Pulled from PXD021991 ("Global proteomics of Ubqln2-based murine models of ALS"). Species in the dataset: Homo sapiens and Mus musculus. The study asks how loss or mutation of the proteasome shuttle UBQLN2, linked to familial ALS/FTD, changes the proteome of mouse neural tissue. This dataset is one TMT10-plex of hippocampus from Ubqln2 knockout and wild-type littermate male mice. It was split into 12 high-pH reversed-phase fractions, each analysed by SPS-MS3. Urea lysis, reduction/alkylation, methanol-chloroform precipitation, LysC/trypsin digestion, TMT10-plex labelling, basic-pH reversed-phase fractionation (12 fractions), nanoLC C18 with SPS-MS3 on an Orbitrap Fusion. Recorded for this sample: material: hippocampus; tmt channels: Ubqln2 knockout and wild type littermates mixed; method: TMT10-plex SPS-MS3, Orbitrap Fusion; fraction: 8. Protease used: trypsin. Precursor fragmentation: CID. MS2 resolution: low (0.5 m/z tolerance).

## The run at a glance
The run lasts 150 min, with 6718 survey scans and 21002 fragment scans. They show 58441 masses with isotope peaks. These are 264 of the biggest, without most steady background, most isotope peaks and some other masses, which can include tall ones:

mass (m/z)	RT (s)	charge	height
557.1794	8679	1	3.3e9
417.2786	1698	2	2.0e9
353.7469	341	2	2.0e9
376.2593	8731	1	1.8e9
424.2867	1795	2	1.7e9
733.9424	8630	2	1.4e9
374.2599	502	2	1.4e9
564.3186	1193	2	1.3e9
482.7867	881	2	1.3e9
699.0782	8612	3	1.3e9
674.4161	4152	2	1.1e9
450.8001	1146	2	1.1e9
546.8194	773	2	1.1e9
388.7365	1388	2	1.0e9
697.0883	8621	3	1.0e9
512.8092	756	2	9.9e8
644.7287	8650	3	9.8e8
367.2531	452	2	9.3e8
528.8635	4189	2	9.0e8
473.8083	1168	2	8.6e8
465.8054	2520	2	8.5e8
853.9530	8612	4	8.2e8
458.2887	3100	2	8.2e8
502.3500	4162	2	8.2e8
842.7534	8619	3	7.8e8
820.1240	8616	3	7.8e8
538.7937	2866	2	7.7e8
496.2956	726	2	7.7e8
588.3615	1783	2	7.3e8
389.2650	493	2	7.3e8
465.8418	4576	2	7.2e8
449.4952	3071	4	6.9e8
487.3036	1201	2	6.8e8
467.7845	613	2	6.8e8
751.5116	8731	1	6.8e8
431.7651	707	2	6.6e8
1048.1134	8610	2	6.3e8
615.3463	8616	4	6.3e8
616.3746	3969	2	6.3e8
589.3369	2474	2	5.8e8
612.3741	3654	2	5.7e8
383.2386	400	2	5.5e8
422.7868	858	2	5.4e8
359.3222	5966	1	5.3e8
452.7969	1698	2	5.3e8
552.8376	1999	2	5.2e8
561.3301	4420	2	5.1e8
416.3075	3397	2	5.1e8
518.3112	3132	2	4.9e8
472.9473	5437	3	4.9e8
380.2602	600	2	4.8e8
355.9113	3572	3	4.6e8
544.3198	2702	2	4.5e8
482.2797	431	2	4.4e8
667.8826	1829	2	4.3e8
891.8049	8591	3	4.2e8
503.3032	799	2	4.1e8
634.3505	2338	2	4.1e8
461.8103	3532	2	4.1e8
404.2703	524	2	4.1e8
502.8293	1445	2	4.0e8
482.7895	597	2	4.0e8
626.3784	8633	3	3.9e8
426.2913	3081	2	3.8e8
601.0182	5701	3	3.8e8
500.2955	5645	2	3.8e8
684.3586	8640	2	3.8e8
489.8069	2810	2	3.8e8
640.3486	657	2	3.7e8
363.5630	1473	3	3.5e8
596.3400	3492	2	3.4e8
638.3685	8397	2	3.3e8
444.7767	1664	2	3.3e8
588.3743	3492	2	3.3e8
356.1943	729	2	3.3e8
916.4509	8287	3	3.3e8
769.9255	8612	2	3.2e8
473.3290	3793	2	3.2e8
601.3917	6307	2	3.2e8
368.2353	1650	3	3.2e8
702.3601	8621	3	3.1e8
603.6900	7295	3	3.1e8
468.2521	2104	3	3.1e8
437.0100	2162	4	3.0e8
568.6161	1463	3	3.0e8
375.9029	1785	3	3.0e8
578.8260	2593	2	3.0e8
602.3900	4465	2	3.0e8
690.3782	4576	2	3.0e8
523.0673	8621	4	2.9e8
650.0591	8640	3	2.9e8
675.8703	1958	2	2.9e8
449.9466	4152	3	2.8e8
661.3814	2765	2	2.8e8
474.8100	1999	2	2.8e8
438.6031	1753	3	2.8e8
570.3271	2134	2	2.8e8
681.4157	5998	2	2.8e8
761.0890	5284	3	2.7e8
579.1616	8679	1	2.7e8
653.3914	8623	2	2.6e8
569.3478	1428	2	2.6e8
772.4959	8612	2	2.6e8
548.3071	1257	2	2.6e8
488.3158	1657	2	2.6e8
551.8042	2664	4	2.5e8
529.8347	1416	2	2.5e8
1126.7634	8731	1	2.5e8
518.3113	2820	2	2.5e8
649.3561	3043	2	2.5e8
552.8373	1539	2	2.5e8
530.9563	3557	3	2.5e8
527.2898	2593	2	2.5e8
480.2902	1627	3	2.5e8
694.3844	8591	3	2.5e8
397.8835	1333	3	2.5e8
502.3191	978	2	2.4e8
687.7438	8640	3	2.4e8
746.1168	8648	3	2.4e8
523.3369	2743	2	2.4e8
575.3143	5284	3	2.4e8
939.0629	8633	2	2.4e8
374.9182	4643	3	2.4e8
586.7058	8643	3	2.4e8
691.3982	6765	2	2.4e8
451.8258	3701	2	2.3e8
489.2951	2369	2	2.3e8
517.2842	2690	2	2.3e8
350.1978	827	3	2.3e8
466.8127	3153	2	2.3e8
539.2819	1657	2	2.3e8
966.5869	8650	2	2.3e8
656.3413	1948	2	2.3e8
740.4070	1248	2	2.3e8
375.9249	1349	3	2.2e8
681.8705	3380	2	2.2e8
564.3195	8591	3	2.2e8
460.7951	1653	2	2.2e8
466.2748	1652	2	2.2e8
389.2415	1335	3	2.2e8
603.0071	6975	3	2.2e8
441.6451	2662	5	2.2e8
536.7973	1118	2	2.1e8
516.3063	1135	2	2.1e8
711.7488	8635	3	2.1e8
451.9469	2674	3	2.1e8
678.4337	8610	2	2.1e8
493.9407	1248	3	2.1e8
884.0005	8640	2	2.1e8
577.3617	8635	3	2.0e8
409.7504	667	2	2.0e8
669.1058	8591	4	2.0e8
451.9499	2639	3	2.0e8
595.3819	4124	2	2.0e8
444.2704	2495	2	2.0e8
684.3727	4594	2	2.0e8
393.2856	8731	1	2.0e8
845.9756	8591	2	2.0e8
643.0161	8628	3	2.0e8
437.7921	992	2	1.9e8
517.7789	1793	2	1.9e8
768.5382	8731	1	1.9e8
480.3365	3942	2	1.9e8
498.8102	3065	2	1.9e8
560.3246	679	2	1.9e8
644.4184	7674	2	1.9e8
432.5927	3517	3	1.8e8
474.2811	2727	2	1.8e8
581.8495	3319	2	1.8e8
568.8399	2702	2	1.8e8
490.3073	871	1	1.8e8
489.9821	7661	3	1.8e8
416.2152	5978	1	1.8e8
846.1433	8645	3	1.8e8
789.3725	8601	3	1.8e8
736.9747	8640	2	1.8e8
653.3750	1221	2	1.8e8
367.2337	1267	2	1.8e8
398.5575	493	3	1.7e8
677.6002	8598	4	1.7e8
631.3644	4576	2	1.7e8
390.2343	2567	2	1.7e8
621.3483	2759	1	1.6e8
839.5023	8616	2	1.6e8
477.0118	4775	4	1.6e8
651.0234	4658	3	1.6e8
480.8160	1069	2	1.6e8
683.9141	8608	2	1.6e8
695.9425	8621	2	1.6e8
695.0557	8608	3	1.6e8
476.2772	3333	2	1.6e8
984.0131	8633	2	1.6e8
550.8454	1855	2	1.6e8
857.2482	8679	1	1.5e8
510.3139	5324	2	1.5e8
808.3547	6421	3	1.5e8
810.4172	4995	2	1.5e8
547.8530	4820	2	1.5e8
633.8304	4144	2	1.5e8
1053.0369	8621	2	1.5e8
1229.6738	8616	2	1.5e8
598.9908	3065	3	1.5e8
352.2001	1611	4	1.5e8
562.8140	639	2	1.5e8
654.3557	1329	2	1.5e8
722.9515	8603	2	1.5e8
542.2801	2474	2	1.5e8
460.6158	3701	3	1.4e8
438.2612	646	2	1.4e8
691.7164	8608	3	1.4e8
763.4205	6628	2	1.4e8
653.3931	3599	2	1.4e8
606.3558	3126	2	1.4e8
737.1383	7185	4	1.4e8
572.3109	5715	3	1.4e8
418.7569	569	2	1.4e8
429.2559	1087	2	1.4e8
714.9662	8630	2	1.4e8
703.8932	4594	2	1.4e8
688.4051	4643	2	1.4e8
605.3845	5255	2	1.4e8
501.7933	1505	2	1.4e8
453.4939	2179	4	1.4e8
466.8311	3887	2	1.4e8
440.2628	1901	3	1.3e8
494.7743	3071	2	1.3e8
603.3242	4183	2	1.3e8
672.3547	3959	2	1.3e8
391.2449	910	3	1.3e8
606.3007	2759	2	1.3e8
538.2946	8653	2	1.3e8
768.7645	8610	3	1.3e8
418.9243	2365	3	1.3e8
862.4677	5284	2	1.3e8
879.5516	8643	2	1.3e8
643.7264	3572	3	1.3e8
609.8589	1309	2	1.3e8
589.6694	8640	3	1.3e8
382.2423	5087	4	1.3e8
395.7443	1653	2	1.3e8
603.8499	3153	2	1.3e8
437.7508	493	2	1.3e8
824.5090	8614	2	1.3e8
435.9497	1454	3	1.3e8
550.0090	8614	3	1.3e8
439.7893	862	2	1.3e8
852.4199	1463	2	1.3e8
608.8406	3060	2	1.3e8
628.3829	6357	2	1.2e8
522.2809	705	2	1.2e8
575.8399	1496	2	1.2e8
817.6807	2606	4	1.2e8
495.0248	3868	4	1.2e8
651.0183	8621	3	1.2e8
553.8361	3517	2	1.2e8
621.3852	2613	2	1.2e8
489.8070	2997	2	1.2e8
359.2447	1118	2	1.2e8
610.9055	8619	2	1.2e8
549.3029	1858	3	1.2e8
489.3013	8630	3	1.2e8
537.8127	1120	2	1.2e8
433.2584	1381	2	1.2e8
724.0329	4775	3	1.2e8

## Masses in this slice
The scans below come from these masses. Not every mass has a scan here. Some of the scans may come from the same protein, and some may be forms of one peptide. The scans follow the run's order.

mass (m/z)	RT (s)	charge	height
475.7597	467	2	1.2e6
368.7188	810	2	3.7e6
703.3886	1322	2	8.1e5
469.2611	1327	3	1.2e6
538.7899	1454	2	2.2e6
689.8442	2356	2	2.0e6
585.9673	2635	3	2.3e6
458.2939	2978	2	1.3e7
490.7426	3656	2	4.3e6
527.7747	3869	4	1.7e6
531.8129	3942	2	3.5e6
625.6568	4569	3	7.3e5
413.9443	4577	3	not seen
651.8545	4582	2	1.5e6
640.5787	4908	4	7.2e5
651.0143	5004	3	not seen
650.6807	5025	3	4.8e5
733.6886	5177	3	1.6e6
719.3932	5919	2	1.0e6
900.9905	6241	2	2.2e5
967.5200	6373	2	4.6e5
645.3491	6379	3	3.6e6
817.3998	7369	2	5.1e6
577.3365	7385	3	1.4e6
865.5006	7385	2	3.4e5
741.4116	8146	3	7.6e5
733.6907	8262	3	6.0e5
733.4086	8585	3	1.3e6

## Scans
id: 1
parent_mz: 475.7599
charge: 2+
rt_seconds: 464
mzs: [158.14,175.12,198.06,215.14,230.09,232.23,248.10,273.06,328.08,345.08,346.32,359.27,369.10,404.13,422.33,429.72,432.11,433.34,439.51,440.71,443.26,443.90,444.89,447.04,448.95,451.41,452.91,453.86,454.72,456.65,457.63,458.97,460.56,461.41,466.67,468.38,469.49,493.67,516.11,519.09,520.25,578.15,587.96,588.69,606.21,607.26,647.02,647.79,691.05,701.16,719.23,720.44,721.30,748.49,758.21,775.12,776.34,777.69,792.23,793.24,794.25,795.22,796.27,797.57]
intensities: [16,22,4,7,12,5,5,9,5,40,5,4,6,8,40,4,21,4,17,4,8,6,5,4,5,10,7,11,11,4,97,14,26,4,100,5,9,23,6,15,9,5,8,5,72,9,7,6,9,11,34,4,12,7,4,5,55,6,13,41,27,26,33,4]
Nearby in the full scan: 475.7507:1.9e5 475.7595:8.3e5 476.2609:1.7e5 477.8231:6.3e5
Matches:
1) [TMT6plex]-DSSSLGR | 95%
Source protein: AP-3 complex subunit mu-2 (Ap3m2, Q8R2R9)
Assignments:
- 466.67: precursor-H2O++
- 606.21: y6
- 776.34: b6
- 345.08: y3 or b1
- 719.23: b5
- 175.12: y1
- 432.11: b2 or y4
- 519.09: b3 or y5
- 701.16: b5-H2O
- 607.26: y6 M+1
- 404.13: a2
- 328.08: y3-NH3
- 578.15: a4
- 758.21: b6-H2O

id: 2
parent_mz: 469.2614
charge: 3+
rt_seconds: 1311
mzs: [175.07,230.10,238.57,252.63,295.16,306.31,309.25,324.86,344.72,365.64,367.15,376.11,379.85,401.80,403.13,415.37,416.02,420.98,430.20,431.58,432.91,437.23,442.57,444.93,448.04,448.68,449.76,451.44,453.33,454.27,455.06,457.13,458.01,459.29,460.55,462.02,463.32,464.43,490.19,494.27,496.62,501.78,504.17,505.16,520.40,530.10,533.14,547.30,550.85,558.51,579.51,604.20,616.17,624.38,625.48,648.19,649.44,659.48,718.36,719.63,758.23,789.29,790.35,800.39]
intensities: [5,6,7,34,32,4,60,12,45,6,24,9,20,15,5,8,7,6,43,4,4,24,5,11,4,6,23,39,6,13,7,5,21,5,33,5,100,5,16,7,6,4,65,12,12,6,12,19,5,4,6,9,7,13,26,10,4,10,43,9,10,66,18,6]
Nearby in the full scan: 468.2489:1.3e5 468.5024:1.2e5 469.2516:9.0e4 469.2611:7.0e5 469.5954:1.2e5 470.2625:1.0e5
Matches:
1) [TMT6plex]-HHIANANLMR | 99%
Source protein: Deoxyhypusine synthase (Dhps, Q3TXU5)
Assignments:
- 463.32: precursor-H2O+++
- 789.29: y7
- 504.17: b2
- 309.25: b3++
- 344.72: b4++
- 718.36: y6
- 451.44: y8++
- 252.63: b2++
- 367.15: b1
- 437.23: b6++
- 790.35: y7 M+1
- 401.80: b5++
- 520.40: y9++
- 533.14: y4
- 505.16: b2 M+1
- 604.20: y5
- 494.27: b7++
- 550.85: b8++
- 175.07: y1

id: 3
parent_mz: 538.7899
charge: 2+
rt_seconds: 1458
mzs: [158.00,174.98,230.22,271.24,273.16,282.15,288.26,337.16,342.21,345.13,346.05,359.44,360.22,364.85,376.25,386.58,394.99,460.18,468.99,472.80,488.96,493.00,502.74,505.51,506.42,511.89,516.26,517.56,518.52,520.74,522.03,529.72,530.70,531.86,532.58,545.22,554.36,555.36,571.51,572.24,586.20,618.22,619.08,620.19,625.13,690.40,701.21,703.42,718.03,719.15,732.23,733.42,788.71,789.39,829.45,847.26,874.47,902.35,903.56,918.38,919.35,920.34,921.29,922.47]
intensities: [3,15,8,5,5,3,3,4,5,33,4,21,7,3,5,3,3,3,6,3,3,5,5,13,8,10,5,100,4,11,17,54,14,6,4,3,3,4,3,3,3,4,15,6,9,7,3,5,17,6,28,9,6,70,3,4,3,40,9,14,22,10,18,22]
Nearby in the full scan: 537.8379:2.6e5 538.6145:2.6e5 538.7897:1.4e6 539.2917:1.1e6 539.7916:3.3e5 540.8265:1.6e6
Matches:
1) [TMT6plex]-DC[Carbamidomethyl]NVAIR | 95%
Source protein: WASH complex subunit 5 (Washc5, Q8C2E7)
Assignments:
- 789.39: b5
- 529.72: precursor-H2O++
- 902.35: b6
- 345.13: b1
- 732.23: y6
- 718.03: b4
- 174.98: y1
- 619.08: b3
- 733.42: y6 M+1
- 719.15: b4 M+1
- 620.19: b3 M+1
- 572.24: y5
- 701.21: b4-NH3
- 288.26: y2
- 158.00: y1-NH3

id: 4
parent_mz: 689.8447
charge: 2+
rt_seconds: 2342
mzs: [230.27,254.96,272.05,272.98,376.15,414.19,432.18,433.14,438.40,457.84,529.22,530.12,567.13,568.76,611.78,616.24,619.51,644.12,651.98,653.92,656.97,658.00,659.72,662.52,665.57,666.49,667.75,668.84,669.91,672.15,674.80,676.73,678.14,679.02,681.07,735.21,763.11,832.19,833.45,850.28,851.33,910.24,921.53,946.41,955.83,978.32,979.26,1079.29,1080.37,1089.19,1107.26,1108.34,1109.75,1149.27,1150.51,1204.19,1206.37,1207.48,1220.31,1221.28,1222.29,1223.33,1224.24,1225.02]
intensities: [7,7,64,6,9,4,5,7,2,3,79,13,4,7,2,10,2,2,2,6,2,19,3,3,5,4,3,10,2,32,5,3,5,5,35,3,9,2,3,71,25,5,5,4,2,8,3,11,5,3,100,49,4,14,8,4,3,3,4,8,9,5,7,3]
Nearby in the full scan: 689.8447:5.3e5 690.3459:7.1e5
Matches:
1) [TMT6plex]-PSDSFSAGEPR | 99%
Source protein: N-alpha-acetyltransferase 38, NatC auxiliary subunit (Naa38, Q9D2U5)
Assignments:
- 1107.26: b9
- 529.22: y5 or b3
- 850.28: y8
- 272.05: y2
- 1108.34: b9 M+1
- 681.07: precursor-H2O++
- 851.33: y8 M+1
- 1079.29: a9
- 616.24: b4 or y6
- 763.11: y7 or b5
- 978.32: b8
- 254.96: y2-NH3
- 921.53: b7
- 414.19: b2
- 979.26: b8 M+1

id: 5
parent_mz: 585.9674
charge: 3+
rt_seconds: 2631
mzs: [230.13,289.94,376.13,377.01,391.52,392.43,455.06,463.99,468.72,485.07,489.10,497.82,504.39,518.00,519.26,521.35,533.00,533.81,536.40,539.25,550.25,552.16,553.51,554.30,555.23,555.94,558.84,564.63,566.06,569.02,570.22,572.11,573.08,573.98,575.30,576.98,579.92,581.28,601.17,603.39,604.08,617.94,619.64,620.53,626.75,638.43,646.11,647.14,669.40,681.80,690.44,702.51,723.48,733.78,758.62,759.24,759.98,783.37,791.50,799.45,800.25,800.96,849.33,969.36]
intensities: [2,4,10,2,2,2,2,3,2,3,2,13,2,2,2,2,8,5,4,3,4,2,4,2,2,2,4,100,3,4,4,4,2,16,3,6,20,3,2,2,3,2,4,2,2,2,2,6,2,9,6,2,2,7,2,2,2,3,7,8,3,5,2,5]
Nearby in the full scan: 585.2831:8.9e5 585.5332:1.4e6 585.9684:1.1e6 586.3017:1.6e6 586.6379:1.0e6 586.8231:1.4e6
Matches:
1) [TMT6plex]-SM[Oxidation]PLIGEHQVEDR | 95%
Source protein: Synapsin-2 (Syn2, Q64332)
Assignments:
- 579.92: precursor-H2O+++
- 533.00: y9-H2O++
- 791.50: b12++
- 969.36: y8
- 783.37: y6
- 669.40: b10++

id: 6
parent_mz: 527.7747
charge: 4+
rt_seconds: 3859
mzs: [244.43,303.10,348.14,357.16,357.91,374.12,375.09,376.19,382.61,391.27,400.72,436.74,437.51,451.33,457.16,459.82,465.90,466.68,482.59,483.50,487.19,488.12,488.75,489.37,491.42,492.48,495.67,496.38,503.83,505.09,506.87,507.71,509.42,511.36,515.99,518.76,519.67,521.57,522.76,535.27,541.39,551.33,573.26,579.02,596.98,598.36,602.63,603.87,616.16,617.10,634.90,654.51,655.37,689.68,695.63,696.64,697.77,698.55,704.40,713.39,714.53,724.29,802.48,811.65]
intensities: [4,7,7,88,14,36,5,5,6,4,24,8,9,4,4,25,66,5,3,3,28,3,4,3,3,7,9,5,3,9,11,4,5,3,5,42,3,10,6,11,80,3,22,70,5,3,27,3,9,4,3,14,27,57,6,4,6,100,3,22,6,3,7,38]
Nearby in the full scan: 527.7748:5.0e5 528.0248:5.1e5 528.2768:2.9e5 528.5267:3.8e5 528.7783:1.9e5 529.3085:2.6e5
Matches:
1) [TMT6plex]-RRDEDMLYSPELAQR | 99%
Source protein: WW domain-binding protein 11 (Wbp11, Q923D5)
Assignments:
- 698.55: b9++
- 357.16: y6++ or y3-NH3
- 541.39: b11+++
- 579.02: b12+++
- 465.90: b9+++
- 811.65: b11++
- 374.12: y3
- 487.19: y4
- 602.63: b13+++
- 400.72: y7++
- 573.26: b7++
- 713.39: y6
- 616.16: y5
- 303.10: y2
- 714.53: y6 M+1
- 375.09: y3 M+1
- 617.10: y5 M+1
- 488.12: y4 M+1

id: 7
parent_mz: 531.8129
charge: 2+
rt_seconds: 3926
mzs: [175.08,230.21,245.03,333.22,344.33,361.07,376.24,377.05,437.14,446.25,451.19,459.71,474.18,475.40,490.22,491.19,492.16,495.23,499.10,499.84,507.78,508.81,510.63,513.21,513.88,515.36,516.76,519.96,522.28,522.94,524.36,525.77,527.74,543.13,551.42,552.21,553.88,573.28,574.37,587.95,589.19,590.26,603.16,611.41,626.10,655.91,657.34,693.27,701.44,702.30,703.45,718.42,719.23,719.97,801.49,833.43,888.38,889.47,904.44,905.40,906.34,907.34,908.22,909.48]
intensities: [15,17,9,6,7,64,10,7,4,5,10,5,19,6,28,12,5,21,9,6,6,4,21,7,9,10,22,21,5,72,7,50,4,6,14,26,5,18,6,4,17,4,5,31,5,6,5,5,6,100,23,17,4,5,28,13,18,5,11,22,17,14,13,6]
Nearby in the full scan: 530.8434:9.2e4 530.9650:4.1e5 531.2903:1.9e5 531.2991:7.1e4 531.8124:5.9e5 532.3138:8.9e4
Matches:
1) [TMT6plex]-MIVEVSR | 95%
Source protein: Dip2c protein (Dip2c, B2RQ71)
Assignments:
- 702.30: y6
- 522.94: precursor-H2O++
- 361.07: y3 or b1
- 490.22: y4
- 801.49: b5
- 703.45: y6 M+1
- 474.18: b2
- 573.28: b3
- 888.38: b6
- 589.19: y5
- 175.08: y1
- 491.19: y4 M+1
- 245.03: y2-NH3
- 574.37: b3 M+1
- 333.22: a1
- 446.25: a2
- 889.47: b6 M+1
- 590.26: y5 M+1

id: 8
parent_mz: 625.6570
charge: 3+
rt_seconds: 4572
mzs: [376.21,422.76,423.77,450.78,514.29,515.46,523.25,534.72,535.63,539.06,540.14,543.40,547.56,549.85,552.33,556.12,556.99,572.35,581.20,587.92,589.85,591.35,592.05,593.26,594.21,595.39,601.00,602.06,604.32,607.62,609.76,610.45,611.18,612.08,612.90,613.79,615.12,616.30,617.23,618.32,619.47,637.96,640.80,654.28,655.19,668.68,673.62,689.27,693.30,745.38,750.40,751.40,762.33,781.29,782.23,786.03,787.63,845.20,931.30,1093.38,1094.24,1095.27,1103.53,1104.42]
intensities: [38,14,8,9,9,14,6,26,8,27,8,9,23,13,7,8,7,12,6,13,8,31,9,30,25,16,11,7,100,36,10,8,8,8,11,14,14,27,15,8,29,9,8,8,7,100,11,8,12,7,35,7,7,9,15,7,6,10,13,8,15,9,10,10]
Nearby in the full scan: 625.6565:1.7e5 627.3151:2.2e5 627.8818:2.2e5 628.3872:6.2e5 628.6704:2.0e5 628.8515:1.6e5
Matches:
1) [TMT6plex]-DANNDTAYIEYK[TMT6plex] | 99%
Source protein: Dip2c protein (Dip2c, B2RQ71)
Assignments:
- 604.32: b9++
- 668.68: b10++
- 376.21: y1
- 750.40: b11++
- 616.30: y8++ or a4
- 547.56: b8++
- 1094.24: b8
- 931.30: b7
- 673.62: y9++
- 781.29: y4
- 1095.27: b8 M+1

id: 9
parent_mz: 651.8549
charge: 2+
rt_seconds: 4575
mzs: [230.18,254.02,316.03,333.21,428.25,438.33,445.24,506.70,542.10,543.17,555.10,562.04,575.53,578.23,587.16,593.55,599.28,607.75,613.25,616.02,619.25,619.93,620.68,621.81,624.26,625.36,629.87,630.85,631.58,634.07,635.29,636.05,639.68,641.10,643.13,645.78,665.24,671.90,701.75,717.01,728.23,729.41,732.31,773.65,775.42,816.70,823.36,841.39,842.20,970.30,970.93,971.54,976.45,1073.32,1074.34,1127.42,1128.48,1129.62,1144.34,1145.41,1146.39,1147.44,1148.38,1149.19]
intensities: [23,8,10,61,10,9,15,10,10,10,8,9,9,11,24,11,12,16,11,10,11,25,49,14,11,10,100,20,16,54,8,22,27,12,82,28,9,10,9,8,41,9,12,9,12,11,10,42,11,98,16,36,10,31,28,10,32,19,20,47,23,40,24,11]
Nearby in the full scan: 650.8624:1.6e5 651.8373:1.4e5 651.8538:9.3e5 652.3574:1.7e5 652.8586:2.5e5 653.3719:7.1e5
Matches:
1) [TMT6plex]-PTNWIEGTR | 99%
Source protein: Nectin-1 (Nectin1, Q9JKF6)
Assignments:
- 970.30: b6
- 643.13: precursor-H2O++
- 333.21: y3
- 841.39: b5
- 728.23: b4
- 1128.48: b8
- 1129.62: b8 M+1
- 842.20: b5 M+1
- 428.25: b2
- 976.45: y8
- 542.10: b3
- 316.03: y3-NH3
- 823.36: b5-H2O
- 729.41: b4 M+1
- 438.33: y7++

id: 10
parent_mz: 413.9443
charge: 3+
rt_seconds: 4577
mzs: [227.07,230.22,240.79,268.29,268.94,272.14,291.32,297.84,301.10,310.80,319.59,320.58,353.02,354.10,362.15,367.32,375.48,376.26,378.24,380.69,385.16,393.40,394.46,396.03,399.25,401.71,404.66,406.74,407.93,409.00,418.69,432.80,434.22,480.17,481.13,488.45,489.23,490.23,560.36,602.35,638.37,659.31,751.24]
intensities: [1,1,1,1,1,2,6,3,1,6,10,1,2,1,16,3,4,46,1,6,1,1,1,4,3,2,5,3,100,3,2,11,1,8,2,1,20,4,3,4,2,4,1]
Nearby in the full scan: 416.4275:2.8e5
Matches:
1) [TMT6plex]-IHTGLLK[TMT6plex] | 45%
2) [TMT6plex]-HLTGIIK[TMT6plex] | 20%
More than one sequence is compatible with the scan.
Assignments for the first candidate:
- 407.93: precursor-H2O+++
- 376.26: y1 or b5++
- 489.23: y2
- 432.80: b6++
- 319.59: b4++
- 480.17: b2
- 380.69: y5++
- 291.32: b3++
- 490.23: y2 M+1
- 602.35: y3
- 659.31: y4
- 367.32: b5-H2O++
- 638.37: b4
- 481.13: b2 M+1

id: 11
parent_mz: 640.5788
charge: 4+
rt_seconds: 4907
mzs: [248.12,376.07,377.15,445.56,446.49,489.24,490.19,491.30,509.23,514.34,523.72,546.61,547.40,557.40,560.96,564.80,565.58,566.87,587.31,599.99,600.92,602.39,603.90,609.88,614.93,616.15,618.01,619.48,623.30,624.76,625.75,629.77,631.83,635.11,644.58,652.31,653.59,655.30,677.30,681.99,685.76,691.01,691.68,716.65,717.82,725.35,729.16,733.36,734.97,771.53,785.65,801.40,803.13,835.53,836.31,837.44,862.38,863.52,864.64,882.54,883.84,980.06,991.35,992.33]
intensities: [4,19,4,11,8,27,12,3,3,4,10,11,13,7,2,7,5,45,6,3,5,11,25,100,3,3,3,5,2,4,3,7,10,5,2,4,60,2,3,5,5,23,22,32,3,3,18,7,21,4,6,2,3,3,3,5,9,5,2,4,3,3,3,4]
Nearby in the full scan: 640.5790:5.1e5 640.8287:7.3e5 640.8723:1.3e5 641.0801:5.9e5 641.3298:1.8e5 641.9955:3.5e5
Matches:
1) [TMT6plex]-REPYDSDNPQHEEMLLK[TMT6plex] | 99%
Source protein: ELMO domain-containing protein 1 (Elmod1, Q3V1U8)
Assignments:
- 609.88: b13+++
- 653.59: b14+++
- 566.87: b12+++
- 716.65: b10++
- 489.24: y2
- 603.90: b8++
- 691.01: b15+++
- 376.07: y1
- 490.19: y2 M+1
- 546.61: b7++
- 602.39: y3
- 445.56: b5++
- 523.72: b11+++
- 862.38: y5
- 733.36: y4
- 863.52: y5 M+1
- 377.15: y1 M+1
- 652.31: b9++
- 677.30: y9++

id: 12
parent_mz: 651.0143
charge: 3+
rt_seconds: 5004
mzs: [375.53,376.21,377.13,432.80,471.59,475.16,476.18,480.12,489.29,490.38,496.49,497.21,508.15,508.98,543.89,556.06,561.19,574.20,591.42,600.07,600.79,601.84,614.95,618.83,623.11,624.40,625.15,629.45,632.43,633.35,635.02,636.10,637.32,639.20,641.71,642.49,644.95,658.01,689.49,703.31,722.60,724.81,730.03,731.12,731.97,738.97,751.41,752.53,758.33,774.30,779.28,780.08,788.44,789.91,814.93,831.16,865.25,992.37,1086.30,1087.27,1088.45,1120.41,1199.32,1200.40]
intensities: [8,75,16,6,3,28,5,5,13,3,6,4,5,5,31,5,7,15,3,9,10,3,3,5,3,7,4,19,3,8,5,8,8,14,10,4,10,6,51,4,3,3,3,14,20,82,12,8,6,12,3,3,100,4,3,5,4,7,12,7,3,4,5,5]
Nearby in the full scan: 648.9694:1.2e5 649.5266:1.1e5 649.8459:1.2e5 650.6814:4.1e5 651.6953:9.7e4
Matches:
1) [TMT6plex]-VEEENQGAIDM[Oxidation]IK[TMT6plex] via the M+1 peak | 90%
2) [TMT6plex]-VEEEN[Deamidated]QGAIDM[Oxidation]IK[TMT6plex] | 10%
The extra dalton could be deamidation or an isotope peak.
Source protein: Cytospin-B (Specc1, Q5SXY1)
Assignments for the first candidate:
- 376.21: y1
- 543.89: b8++
- 377.13: y1 M+1
- 731.12: b11++
- 489.29: y2
- 751.41: y4
- 644.95: precursor-H2O+++
- 600.79: b9++
- 508.15: b7++
- 490.38: y2 M+1

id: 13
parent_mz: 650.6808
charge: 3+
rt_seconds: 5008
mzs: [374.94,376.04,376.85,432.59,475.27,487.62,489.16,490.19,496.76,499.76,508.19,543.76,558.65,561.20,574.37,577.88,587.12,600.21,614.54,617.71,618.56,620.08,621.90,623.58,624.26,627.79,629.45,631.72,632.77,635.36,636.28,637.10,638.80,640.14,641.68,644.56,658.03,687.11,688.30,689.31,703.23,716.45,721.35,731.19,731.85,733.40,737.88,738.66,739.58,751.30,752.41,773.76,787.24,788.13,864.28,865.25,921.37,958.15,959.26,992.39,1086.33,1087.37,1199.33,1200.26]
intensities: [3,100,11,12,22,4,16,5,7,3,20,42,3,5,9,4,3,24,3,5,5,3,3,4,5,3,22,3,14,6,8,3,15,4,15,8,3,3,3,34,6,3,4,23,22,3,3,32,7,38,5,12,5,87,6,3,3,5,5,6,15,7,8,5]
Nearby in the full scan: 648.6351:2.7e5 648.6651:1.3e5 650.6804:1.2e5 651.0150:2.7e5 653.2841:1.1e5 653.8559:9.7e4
Matches:
1) [TMT6plex]-VEEENQGAIDM[Oxidation]IK[TMT6plex] | 99%
Source protein: Cytospin-B (Specc1, Q5SXY1)
Assignments:
- 376.04: y1
- 788.13: b12++
- 543.76: b8++
- 751.30: y4
- 600.21: b9++
- 731.19: b11++
- 508.19: b7++
- 489.16: y2
- 1086.33: b8
- 432.59: y5++
- 376.85: y1 M+1
- 636.28: y3
- 1199.33: b9
- 496.76: y7++
- 1087.37: b8 M+1
- 992.39: y7
- 864.28: y5
- 752.41: y4 M+1
- 490.19: y2 M+1
- 617.71: y9++
- 1200.26: b9 M+1
- 637.10: y3 M+1
- 865.25: y5 M+1
- 587.12: b3

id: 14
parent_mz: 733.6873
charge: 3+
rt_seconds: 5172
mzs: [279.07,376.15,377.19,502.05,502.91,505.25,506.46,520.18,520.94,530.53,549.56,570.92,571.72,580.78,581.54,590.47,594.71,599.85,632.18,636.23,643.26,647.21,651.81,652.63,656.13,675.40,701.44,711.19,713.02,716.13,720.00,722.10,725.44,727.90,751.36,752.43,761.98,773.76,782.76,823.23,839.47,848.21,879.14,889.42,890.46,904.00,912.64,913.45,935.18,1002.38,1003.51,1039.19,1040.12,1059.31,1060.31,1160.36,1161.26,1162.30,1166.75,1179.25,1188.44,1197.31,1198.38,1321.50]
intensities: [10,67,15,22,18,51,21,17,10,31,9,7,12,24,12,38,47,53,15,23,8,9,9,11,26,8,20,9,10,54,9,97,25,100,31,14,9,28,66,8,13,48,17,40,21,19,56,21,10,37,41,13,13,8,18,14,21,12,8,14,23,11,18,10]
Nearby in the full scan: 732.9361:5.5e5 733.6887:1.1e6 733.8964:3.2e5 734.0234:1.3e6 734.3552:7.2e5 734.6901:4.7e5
Matches:
1) [TMT6plex]-AAMEEQLGTC[Carbamidomethyl]QDMEK[TMT6plex] | 99%
Source protein: Adenomatous polyposis coli protein (Apc, Q61315)
Assignments:
- 727.90: precursor-H2O+++
- 376.15: y1
- 782.76: b12++
- 912.64: b14++
- 505.25: y2
- 848.21: b13++
- 889.42: b6
- 1002.38: b7
- 530.53: b8++
- 751.36: y4
- 656.13: y9++
- 580.78: b9++
- 636.23: y3
- 890.46: b6 M+1
- 520.18: y6++
- 377.19: y1 M+1
- 632.18: b4
- 752.43: y4 M+1
- 1160.36: b9
- 571.72: b9-H2O++
- 720.00: y10++
- 651.81: b10-H2O++
- 1059.31: b8
- 570.92: y7++

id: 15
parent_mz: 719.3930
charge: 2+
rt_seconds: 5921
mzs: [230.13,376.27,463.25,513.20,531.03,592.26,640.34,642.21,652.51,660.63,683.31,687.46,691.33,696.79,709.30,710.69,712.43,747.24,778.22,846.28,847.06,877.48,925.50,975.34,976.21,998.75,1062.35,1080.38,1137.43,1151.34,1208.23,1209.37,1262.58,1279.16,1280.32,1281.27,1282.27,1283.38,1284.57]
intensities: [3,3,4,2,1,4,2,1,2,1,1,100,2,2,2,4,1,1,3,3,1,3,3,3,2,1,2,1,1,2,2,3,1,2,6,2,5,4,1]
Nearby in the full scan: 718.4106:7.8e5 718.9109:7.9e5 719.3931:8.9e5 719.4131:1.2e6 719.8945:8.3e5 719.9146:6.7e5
Matches:
1) [TMT6plex]-GPEFWESK[TMT6plex] | 90%
Source protein: WASH complex subunit 5 (Washc5, Q8C2E7)
Assignments:
- 463.25: y2
- 592.26: y3
- 925.50: y5
- 778.22: y4
- 975.34: b6
- 376.27: y1
- 846.28: b5
- 513.20: b3
- 1151.34: y7
- 976.21: b6 M+1

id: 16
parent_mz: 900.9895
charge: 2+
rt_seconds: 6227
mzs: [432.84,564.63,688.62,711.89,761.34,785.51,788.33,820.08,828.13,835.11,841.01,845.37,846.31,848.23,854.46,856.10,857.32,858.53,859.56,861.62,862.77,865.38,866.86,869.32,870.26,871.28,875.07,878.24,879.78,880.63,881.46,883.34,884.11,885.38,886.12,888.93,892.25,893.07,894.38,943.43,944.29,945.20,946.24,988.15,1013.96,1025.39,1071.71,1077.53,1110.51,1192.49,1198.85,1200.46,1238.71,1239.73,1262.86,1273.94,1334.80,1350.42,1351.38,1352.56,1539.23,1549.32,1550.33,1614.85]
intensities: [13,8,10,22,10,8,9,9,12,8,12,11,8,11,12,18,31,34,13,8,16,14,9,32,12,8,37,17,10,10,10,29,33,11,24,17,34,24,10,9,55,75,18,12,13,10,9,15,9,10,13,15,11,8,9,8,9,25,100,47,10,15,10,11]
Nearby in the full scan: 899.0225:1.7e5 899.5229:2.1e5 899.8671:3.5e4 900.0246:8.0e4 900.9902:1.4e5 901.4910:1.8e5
Matches: none found

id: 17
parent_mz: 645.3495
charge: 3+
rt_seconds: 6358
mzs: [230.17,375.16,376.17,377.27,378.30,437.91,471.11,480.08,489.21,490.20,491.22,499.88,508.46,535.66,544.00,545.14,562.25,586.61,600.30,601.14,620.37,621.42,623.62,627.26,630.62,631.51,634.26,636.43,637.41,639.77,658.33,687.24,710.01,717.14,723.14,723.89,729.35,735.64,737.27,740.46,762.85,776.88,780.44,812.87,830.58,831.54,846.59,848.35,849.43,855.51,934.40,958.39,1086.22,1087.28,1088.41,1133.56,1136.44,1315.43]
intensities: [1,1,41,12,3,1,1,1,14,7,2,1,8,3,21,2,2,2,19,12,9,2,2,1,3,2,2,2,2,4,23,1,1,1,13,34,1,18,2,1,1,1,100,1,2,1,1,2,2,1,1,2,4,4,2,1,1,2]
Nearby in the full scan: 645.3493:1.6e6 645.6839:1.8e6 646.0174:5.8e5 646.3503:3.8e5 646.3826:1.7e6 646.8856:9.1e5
Compared with scan 13, this peptide measures about 15.99 Da lighter. Recurring here: that scan's b7++, b8, b9++, y1 and y2. Shifted by that mass, divided by the ion's charge: that scan's b11++ to 723.14, y3 to 620.37, y4 to 735.64, y5 to 848.35.
Matches:
1) [TMT6plex]-VEEENQGAIDMIK[TMT6plex] | 99%
Source protein: Cytospin-B (Specc1, Q5SXY1)
Assignments:
- 376.17: y1
- 544.00: b8++ or y8-H2O++
- 600.30: b9++
- 735.64: y4
- 489.21: y2
- 723.14: b11++
- 377.27: y1 M+1
- 620.37: y3
- 508.46: b7++
- 1086.22: b8
- 848.35: y5
- 958.39: b6
- 621.42: y3 M+1

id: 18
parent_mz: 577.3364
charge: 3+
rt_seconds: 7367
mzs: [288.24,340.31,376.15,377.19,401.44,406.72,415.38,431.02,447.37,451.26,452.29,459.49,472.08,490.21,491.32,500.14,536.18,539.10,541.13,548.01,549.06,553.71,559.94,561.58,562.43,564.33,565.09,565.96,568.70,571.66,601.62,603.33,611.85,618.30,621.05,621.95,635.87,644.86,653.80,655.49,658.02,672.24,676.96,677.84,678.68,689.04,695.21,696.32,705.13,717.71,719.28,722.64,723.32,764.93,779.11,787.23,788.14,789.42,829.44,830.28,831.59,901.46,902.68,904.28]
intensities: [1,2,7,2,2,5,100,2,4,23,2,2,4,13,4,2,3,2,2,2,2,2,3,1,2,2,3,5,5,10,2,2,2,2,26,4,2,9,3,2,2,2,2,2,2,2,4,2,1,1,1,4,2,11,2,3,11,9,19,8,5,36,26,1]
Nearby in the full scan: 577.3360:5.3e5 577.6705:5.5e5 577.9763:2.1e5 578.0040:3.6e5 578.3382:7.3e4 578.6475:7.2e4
Matches:
1) [TMT6plex]-AVMEQIPEINK[TMT6plex] | 98%
Source protein: Exportin-5 (Xpo5, Q924C1)
Assignments:
- 415.38: y5++
- 901.46: b6
- 621.05: b9++
- 451.26: b6++
- 829.44: y5
- 490.21: y2
- 830.28: y5 M+1
- 376.15: y1
- 491.32: y2 M+1
- 564.33: b8++
- 377.19: y1 M+1
- 677.84: b10++

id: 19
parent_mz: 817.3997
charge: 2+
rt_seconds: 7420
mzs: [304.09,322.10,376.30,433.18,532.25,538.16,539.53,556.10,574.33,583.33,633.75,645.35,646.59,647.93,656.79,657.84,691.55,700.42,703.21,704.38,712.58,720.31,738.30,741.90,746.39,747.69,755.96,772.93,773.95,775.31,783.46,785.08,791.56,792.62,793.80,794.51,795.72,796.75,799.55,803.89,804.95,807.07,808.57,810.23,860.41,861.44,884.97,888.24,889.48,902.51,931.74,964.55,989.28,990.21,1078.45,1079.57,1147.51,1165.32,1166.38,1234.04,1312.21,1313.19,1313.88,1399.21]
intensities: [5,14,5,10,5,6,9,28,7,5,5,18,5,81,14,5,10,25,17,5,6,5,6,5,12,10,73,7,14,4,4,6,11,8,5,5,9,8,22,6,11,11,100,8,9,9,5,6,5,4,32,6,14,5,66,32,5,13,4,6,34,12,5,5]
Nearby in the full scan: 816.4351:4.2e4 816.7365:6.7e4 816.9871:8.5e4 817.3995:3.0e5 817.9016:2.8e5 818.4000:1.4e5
Matches:
1) [TMT6plex]-SQSLTNAFSFSES | 99%
Source protein: Synapsin-2 (Syn2, Q64332)
Assignments:
- 808.57: precursor-H2O++
- 1078.45: b8
- 1079.57: b8 M+1
- 556.10: y5
- 645.35: b4
- 703.21: y6
- 989.28: y9
- 773.95: y7
- 322.10: y3
- 1165.32: b9
- 746.39: b5
- 860.41: b6
- 888.24: y8
- 538.16: y5-H2O
- 1147.51: b9-H2O
- 990.21: y9 M+1
- 532.25: b3
- 304.09: y3-H2O
- 704.38: y6 M+1
- 1166.38: b9 M+1

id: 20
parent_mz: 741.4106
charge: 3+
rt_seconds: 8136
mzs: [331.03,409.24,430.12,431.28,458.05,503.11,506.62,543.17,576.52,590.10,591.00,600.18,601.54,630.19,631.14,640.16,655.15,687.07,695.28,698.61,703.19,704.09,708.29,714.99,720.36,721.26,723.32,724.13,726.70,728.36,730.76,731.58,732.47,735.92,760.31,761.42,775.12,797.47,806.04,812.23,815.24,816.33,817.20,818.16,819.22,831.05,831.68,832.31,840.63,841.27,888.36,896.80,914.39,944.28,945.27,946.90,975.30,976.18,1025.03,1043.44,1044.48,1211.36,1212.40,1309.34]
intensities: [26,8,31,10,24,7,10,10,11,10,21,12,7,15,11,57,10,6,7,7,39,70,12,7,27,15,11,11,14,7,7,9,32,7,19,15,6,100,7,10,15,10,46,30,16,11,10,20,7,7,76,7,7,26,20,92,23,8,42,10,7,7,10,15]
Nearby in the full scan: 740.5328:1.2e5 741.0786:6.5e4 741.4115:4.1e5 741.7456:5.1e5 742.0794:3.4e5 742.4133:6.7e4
Matches:
1) [TMT6plex]-GTVLC[Carbamidomethyl]GPPPAVENASLVGVR | 99%
Source protein: Neurocan core protein (Ncan, P55066)
Assignments:
- 946.90: b17++
- 704.09: b12++
- 640.16: b11++
- 817.20: b6
- 1025.03: b19++
- 703.19: y14++
- 430.12: y4
- 818.16: b6 M+1
- 944.28: y9
- 331.03: y3
- 975.30: b18++
- 945.27: y9 M+1
- 760.31: b5
- 815.24: y8
- 630.19: y6
- 600.18: b4
- 590.10: b10++
- 655.15: y13++
- 1043.44: y10
- 431.28: y4 M+1
- 812.23: y16++
- 543.17: y5
- 816.33: y8 M+1
- 731.58: y15++
- 1044.48: y10 M+1
- 914.39: b7
- 896.80: b16++
- 1211.36: y12

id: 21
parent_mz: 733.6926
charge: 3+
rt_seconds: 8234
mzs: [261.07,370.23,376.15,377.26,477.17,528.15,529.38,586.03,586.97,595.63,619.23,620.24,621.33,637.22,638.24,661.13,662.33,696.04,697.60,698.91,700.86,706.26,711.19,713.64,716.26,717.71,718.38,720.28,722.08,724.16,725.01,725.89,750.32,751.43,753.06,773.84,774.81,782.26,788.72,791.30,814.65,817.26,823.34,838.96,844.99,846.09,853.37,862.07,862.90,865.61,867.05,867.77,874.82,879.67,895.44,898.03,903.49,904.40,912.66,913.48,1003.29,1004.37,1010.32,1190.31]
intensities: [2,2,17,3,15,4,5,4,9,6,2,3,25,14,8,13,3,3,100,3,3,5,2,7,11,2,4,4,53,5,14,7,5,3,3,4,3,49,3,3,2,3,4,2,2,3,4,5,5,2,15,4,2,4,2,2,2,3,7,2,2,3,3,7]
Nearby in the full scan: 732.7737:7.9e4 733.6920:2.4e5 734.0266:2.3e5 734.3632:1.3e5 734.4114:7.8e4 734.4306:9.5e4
Matches:
1) [TMT6plex]-DTFC[Carbamidomethyl]SYSVMELC[Carbamidomethyl]TK[TMT6plex] | 90%
Source protein: Dip2c protein (Dip2c, B2RQ71) (or a close relative)
Assignments:
- 782.26: b11++
- 376.15: y1
- 477.17: y2
- 725.01: b10++
- 637.22: y3
- 661.13: b9++
- 716.26: b10-H2O++
- 750.32: y4
- 620.24: y3-NH3
- 377.26: y1 M+1
- 1010.32: y6
- 619.23: y3-H2O
- 1003.29: b6

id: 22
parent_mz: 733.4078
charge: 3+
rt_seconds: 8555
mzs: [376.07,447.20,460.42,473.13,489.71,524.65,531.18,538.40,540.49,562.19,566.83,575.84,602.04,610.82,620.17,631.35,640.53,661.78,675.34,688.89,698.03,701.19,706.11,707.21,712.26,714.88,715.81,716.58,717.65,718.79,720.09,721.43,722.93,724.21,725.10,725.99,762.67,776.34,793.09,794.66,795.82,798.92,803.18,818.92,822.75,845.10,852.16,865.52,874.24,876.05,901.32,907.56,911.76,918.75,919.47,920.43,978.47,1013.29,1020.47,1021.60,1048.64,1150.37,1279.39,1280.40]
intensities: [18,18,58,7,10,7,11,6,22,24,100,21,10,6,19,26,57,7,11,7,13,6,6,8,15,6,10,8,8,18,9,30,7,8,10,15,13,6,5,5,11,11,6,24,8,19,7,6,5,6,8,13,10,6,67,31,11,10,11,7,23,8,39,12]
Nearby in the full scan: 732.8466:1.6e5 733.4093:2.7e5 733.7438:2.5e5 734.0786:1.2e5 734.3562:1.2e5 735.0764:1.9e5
Matches:
1) [TMT6plex]-ALTQTYATAEPFIDAK[TMT6plex] | 99%
Source protein: Synapsin-2 (Syn2, Q64332)
Assignments:
- 566.83: b9-H2O++
- 919.47: y6
- 460.42: y6++
- 640.53: b10++
- 1279.39: b10
- 920.43: y6 M+1
- 631.35: b10-H2O++
- 562.19: y3
- 818.92: b13++
- 1048.64: y7
- 540.49: b8++
- 575.84: b9++
- 376.07: y1
- 447.20: y2
- 718.79: y11-H2O++
- 907.56: b6
- 762.67: b12++
- 1280.40: b10 M+1
- 978.47: b7
- 675.34: y4
- 531.18: b8-H2O++
- 911.76: b15++
- 1150.37: b9
- 688.89: b11++
- 524.65: y7++
- 610.82: y9++

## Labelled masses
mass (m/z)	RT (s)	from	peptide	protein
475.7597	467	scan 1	[TMT6plex]-DSSSLGR	Ap3m2
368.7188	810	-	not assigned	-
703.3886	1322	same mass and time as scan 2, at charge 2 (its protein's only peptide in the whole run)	[TMT6plex]-HHIANANLMR	Dhps (rests on one peptide)
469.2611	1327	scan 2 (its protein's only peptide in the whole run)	[TMT6plex]-HHIANANLMR	Dhps (rests on one peptide)
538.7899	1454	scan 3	[TMT6plex]-DC[Carbamidomethyl]NVAIR	Washc5
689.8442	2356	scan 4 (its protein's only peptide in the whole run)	[TMT6plex]-PSDSFSAGEPR	Naa38 (rests on one peptide)
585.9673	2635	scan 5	[TMT6plex]-SM[Oxidation]PLIGEHQVEDR	Syn2
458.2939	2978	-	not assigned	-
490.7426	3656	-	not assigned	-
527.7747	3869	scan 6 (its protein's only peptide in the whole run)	[TMT6plex]-RRDEDMLYSPELAQR	Wbp11 (rests on one peptide)
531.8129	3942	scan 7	[TMT6plex]-MIVEVSR	Dip2c
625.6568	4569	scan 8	[TMT6plex]-DANNDTAYIEYK[TMT6plex]	Dip2c
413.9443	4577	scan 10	[TMT6plex]-IHTGLLK[TMT6plex] (only a guess)	-
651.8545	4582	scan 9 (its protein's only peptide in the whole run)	[TMT6plex]-PTNWIEGTR	Nectin1 (rests on one peptide)
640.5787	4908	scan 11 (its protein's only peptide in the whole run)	[TMT6plex]-REPYDSDNPQHEEMLLK[TMT6plex]	Elmod1 (rests on one peptide)
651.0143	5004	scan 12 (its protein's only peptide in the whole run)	[TMT6plex]-VEEENQGAIDM[Oxidation]IK[TMT6plex] via the M+1 peak	Specc1 (rests on one peptide)
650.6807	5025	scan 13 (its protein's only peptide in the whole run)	[TMT6plex]-VEEENQGAIDM[Oxidation]IK[TMT6plex]	Specc1 (rests on one peptide)
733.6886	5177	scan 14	[TMT6plex]-AAMEEQLGTC[Carbamidomethyl]QDMEK[TMT6plex]	Apc
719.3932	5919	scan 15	[TMT6plex]-GPEFWESK[TMT6plex]	Washc5
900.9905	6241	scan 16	not assigned	-
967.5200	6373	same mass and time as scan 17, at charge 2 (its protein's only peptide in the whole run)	[TMT6plex]-VEEENQGAIDMIK[TMT6plex]	Specc1 (rests on one peptide)
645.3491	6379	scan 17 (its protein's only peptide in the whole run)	[TMT6plex]-VEEENQGAIDMIK[TMT6plex]	Specc1 (rests on one peptide)
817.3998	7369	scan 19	[TMT6plex]-SQSLTNAFSFSES	Syn2
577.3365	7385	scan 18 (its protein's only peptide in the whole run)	[TMT6plex]-AVMEQIPEINK[TMT6plex]	Xpo5 (rests on one peptide)
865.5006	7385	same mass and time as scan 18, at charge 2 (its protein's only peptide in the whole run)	[TMT6plex]-AVMEQIPEINK[TMT6plex]	Xpo5 (rests on one peptide)
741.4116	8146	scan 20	[TMT6plex]-GTVLC[Carbamidomethyl]GPPPAVENASLVGVR	Ncan
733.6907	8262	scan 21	[TMT6plex]-DTFC[Carbamidomethyl]SYSVMELC[Carbamidomethyl]TK[TMT6plex]	Dip2c (or a close relative)
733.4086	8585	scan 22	[TMT6plex]-ALTQTYATAEPFIDAK[TMT6plex]	Syn2

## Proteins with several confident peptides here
- Scans 3 and 15: 2 peptides of WASH complex subunit 5 (Washc5, Q8C2E7). These scans cover residues 63-70 and 368-374 of its 1159 residues.
- Scans 5, 19 and 22: 3 peptides of Synapsin-2 (Syn2, Q64332). These scans cover residues 297-312, 392-404 and 544-556 of its 586 residues.
- Scans 7, 8 and 21: 3 peptides of Dip2c protein (Dip2c, B2RQ71). These scans cover residues 489-500, 1074-1080 and 1228-1241 of its 1556 residues. 1 of the peptides could also come from a close relative.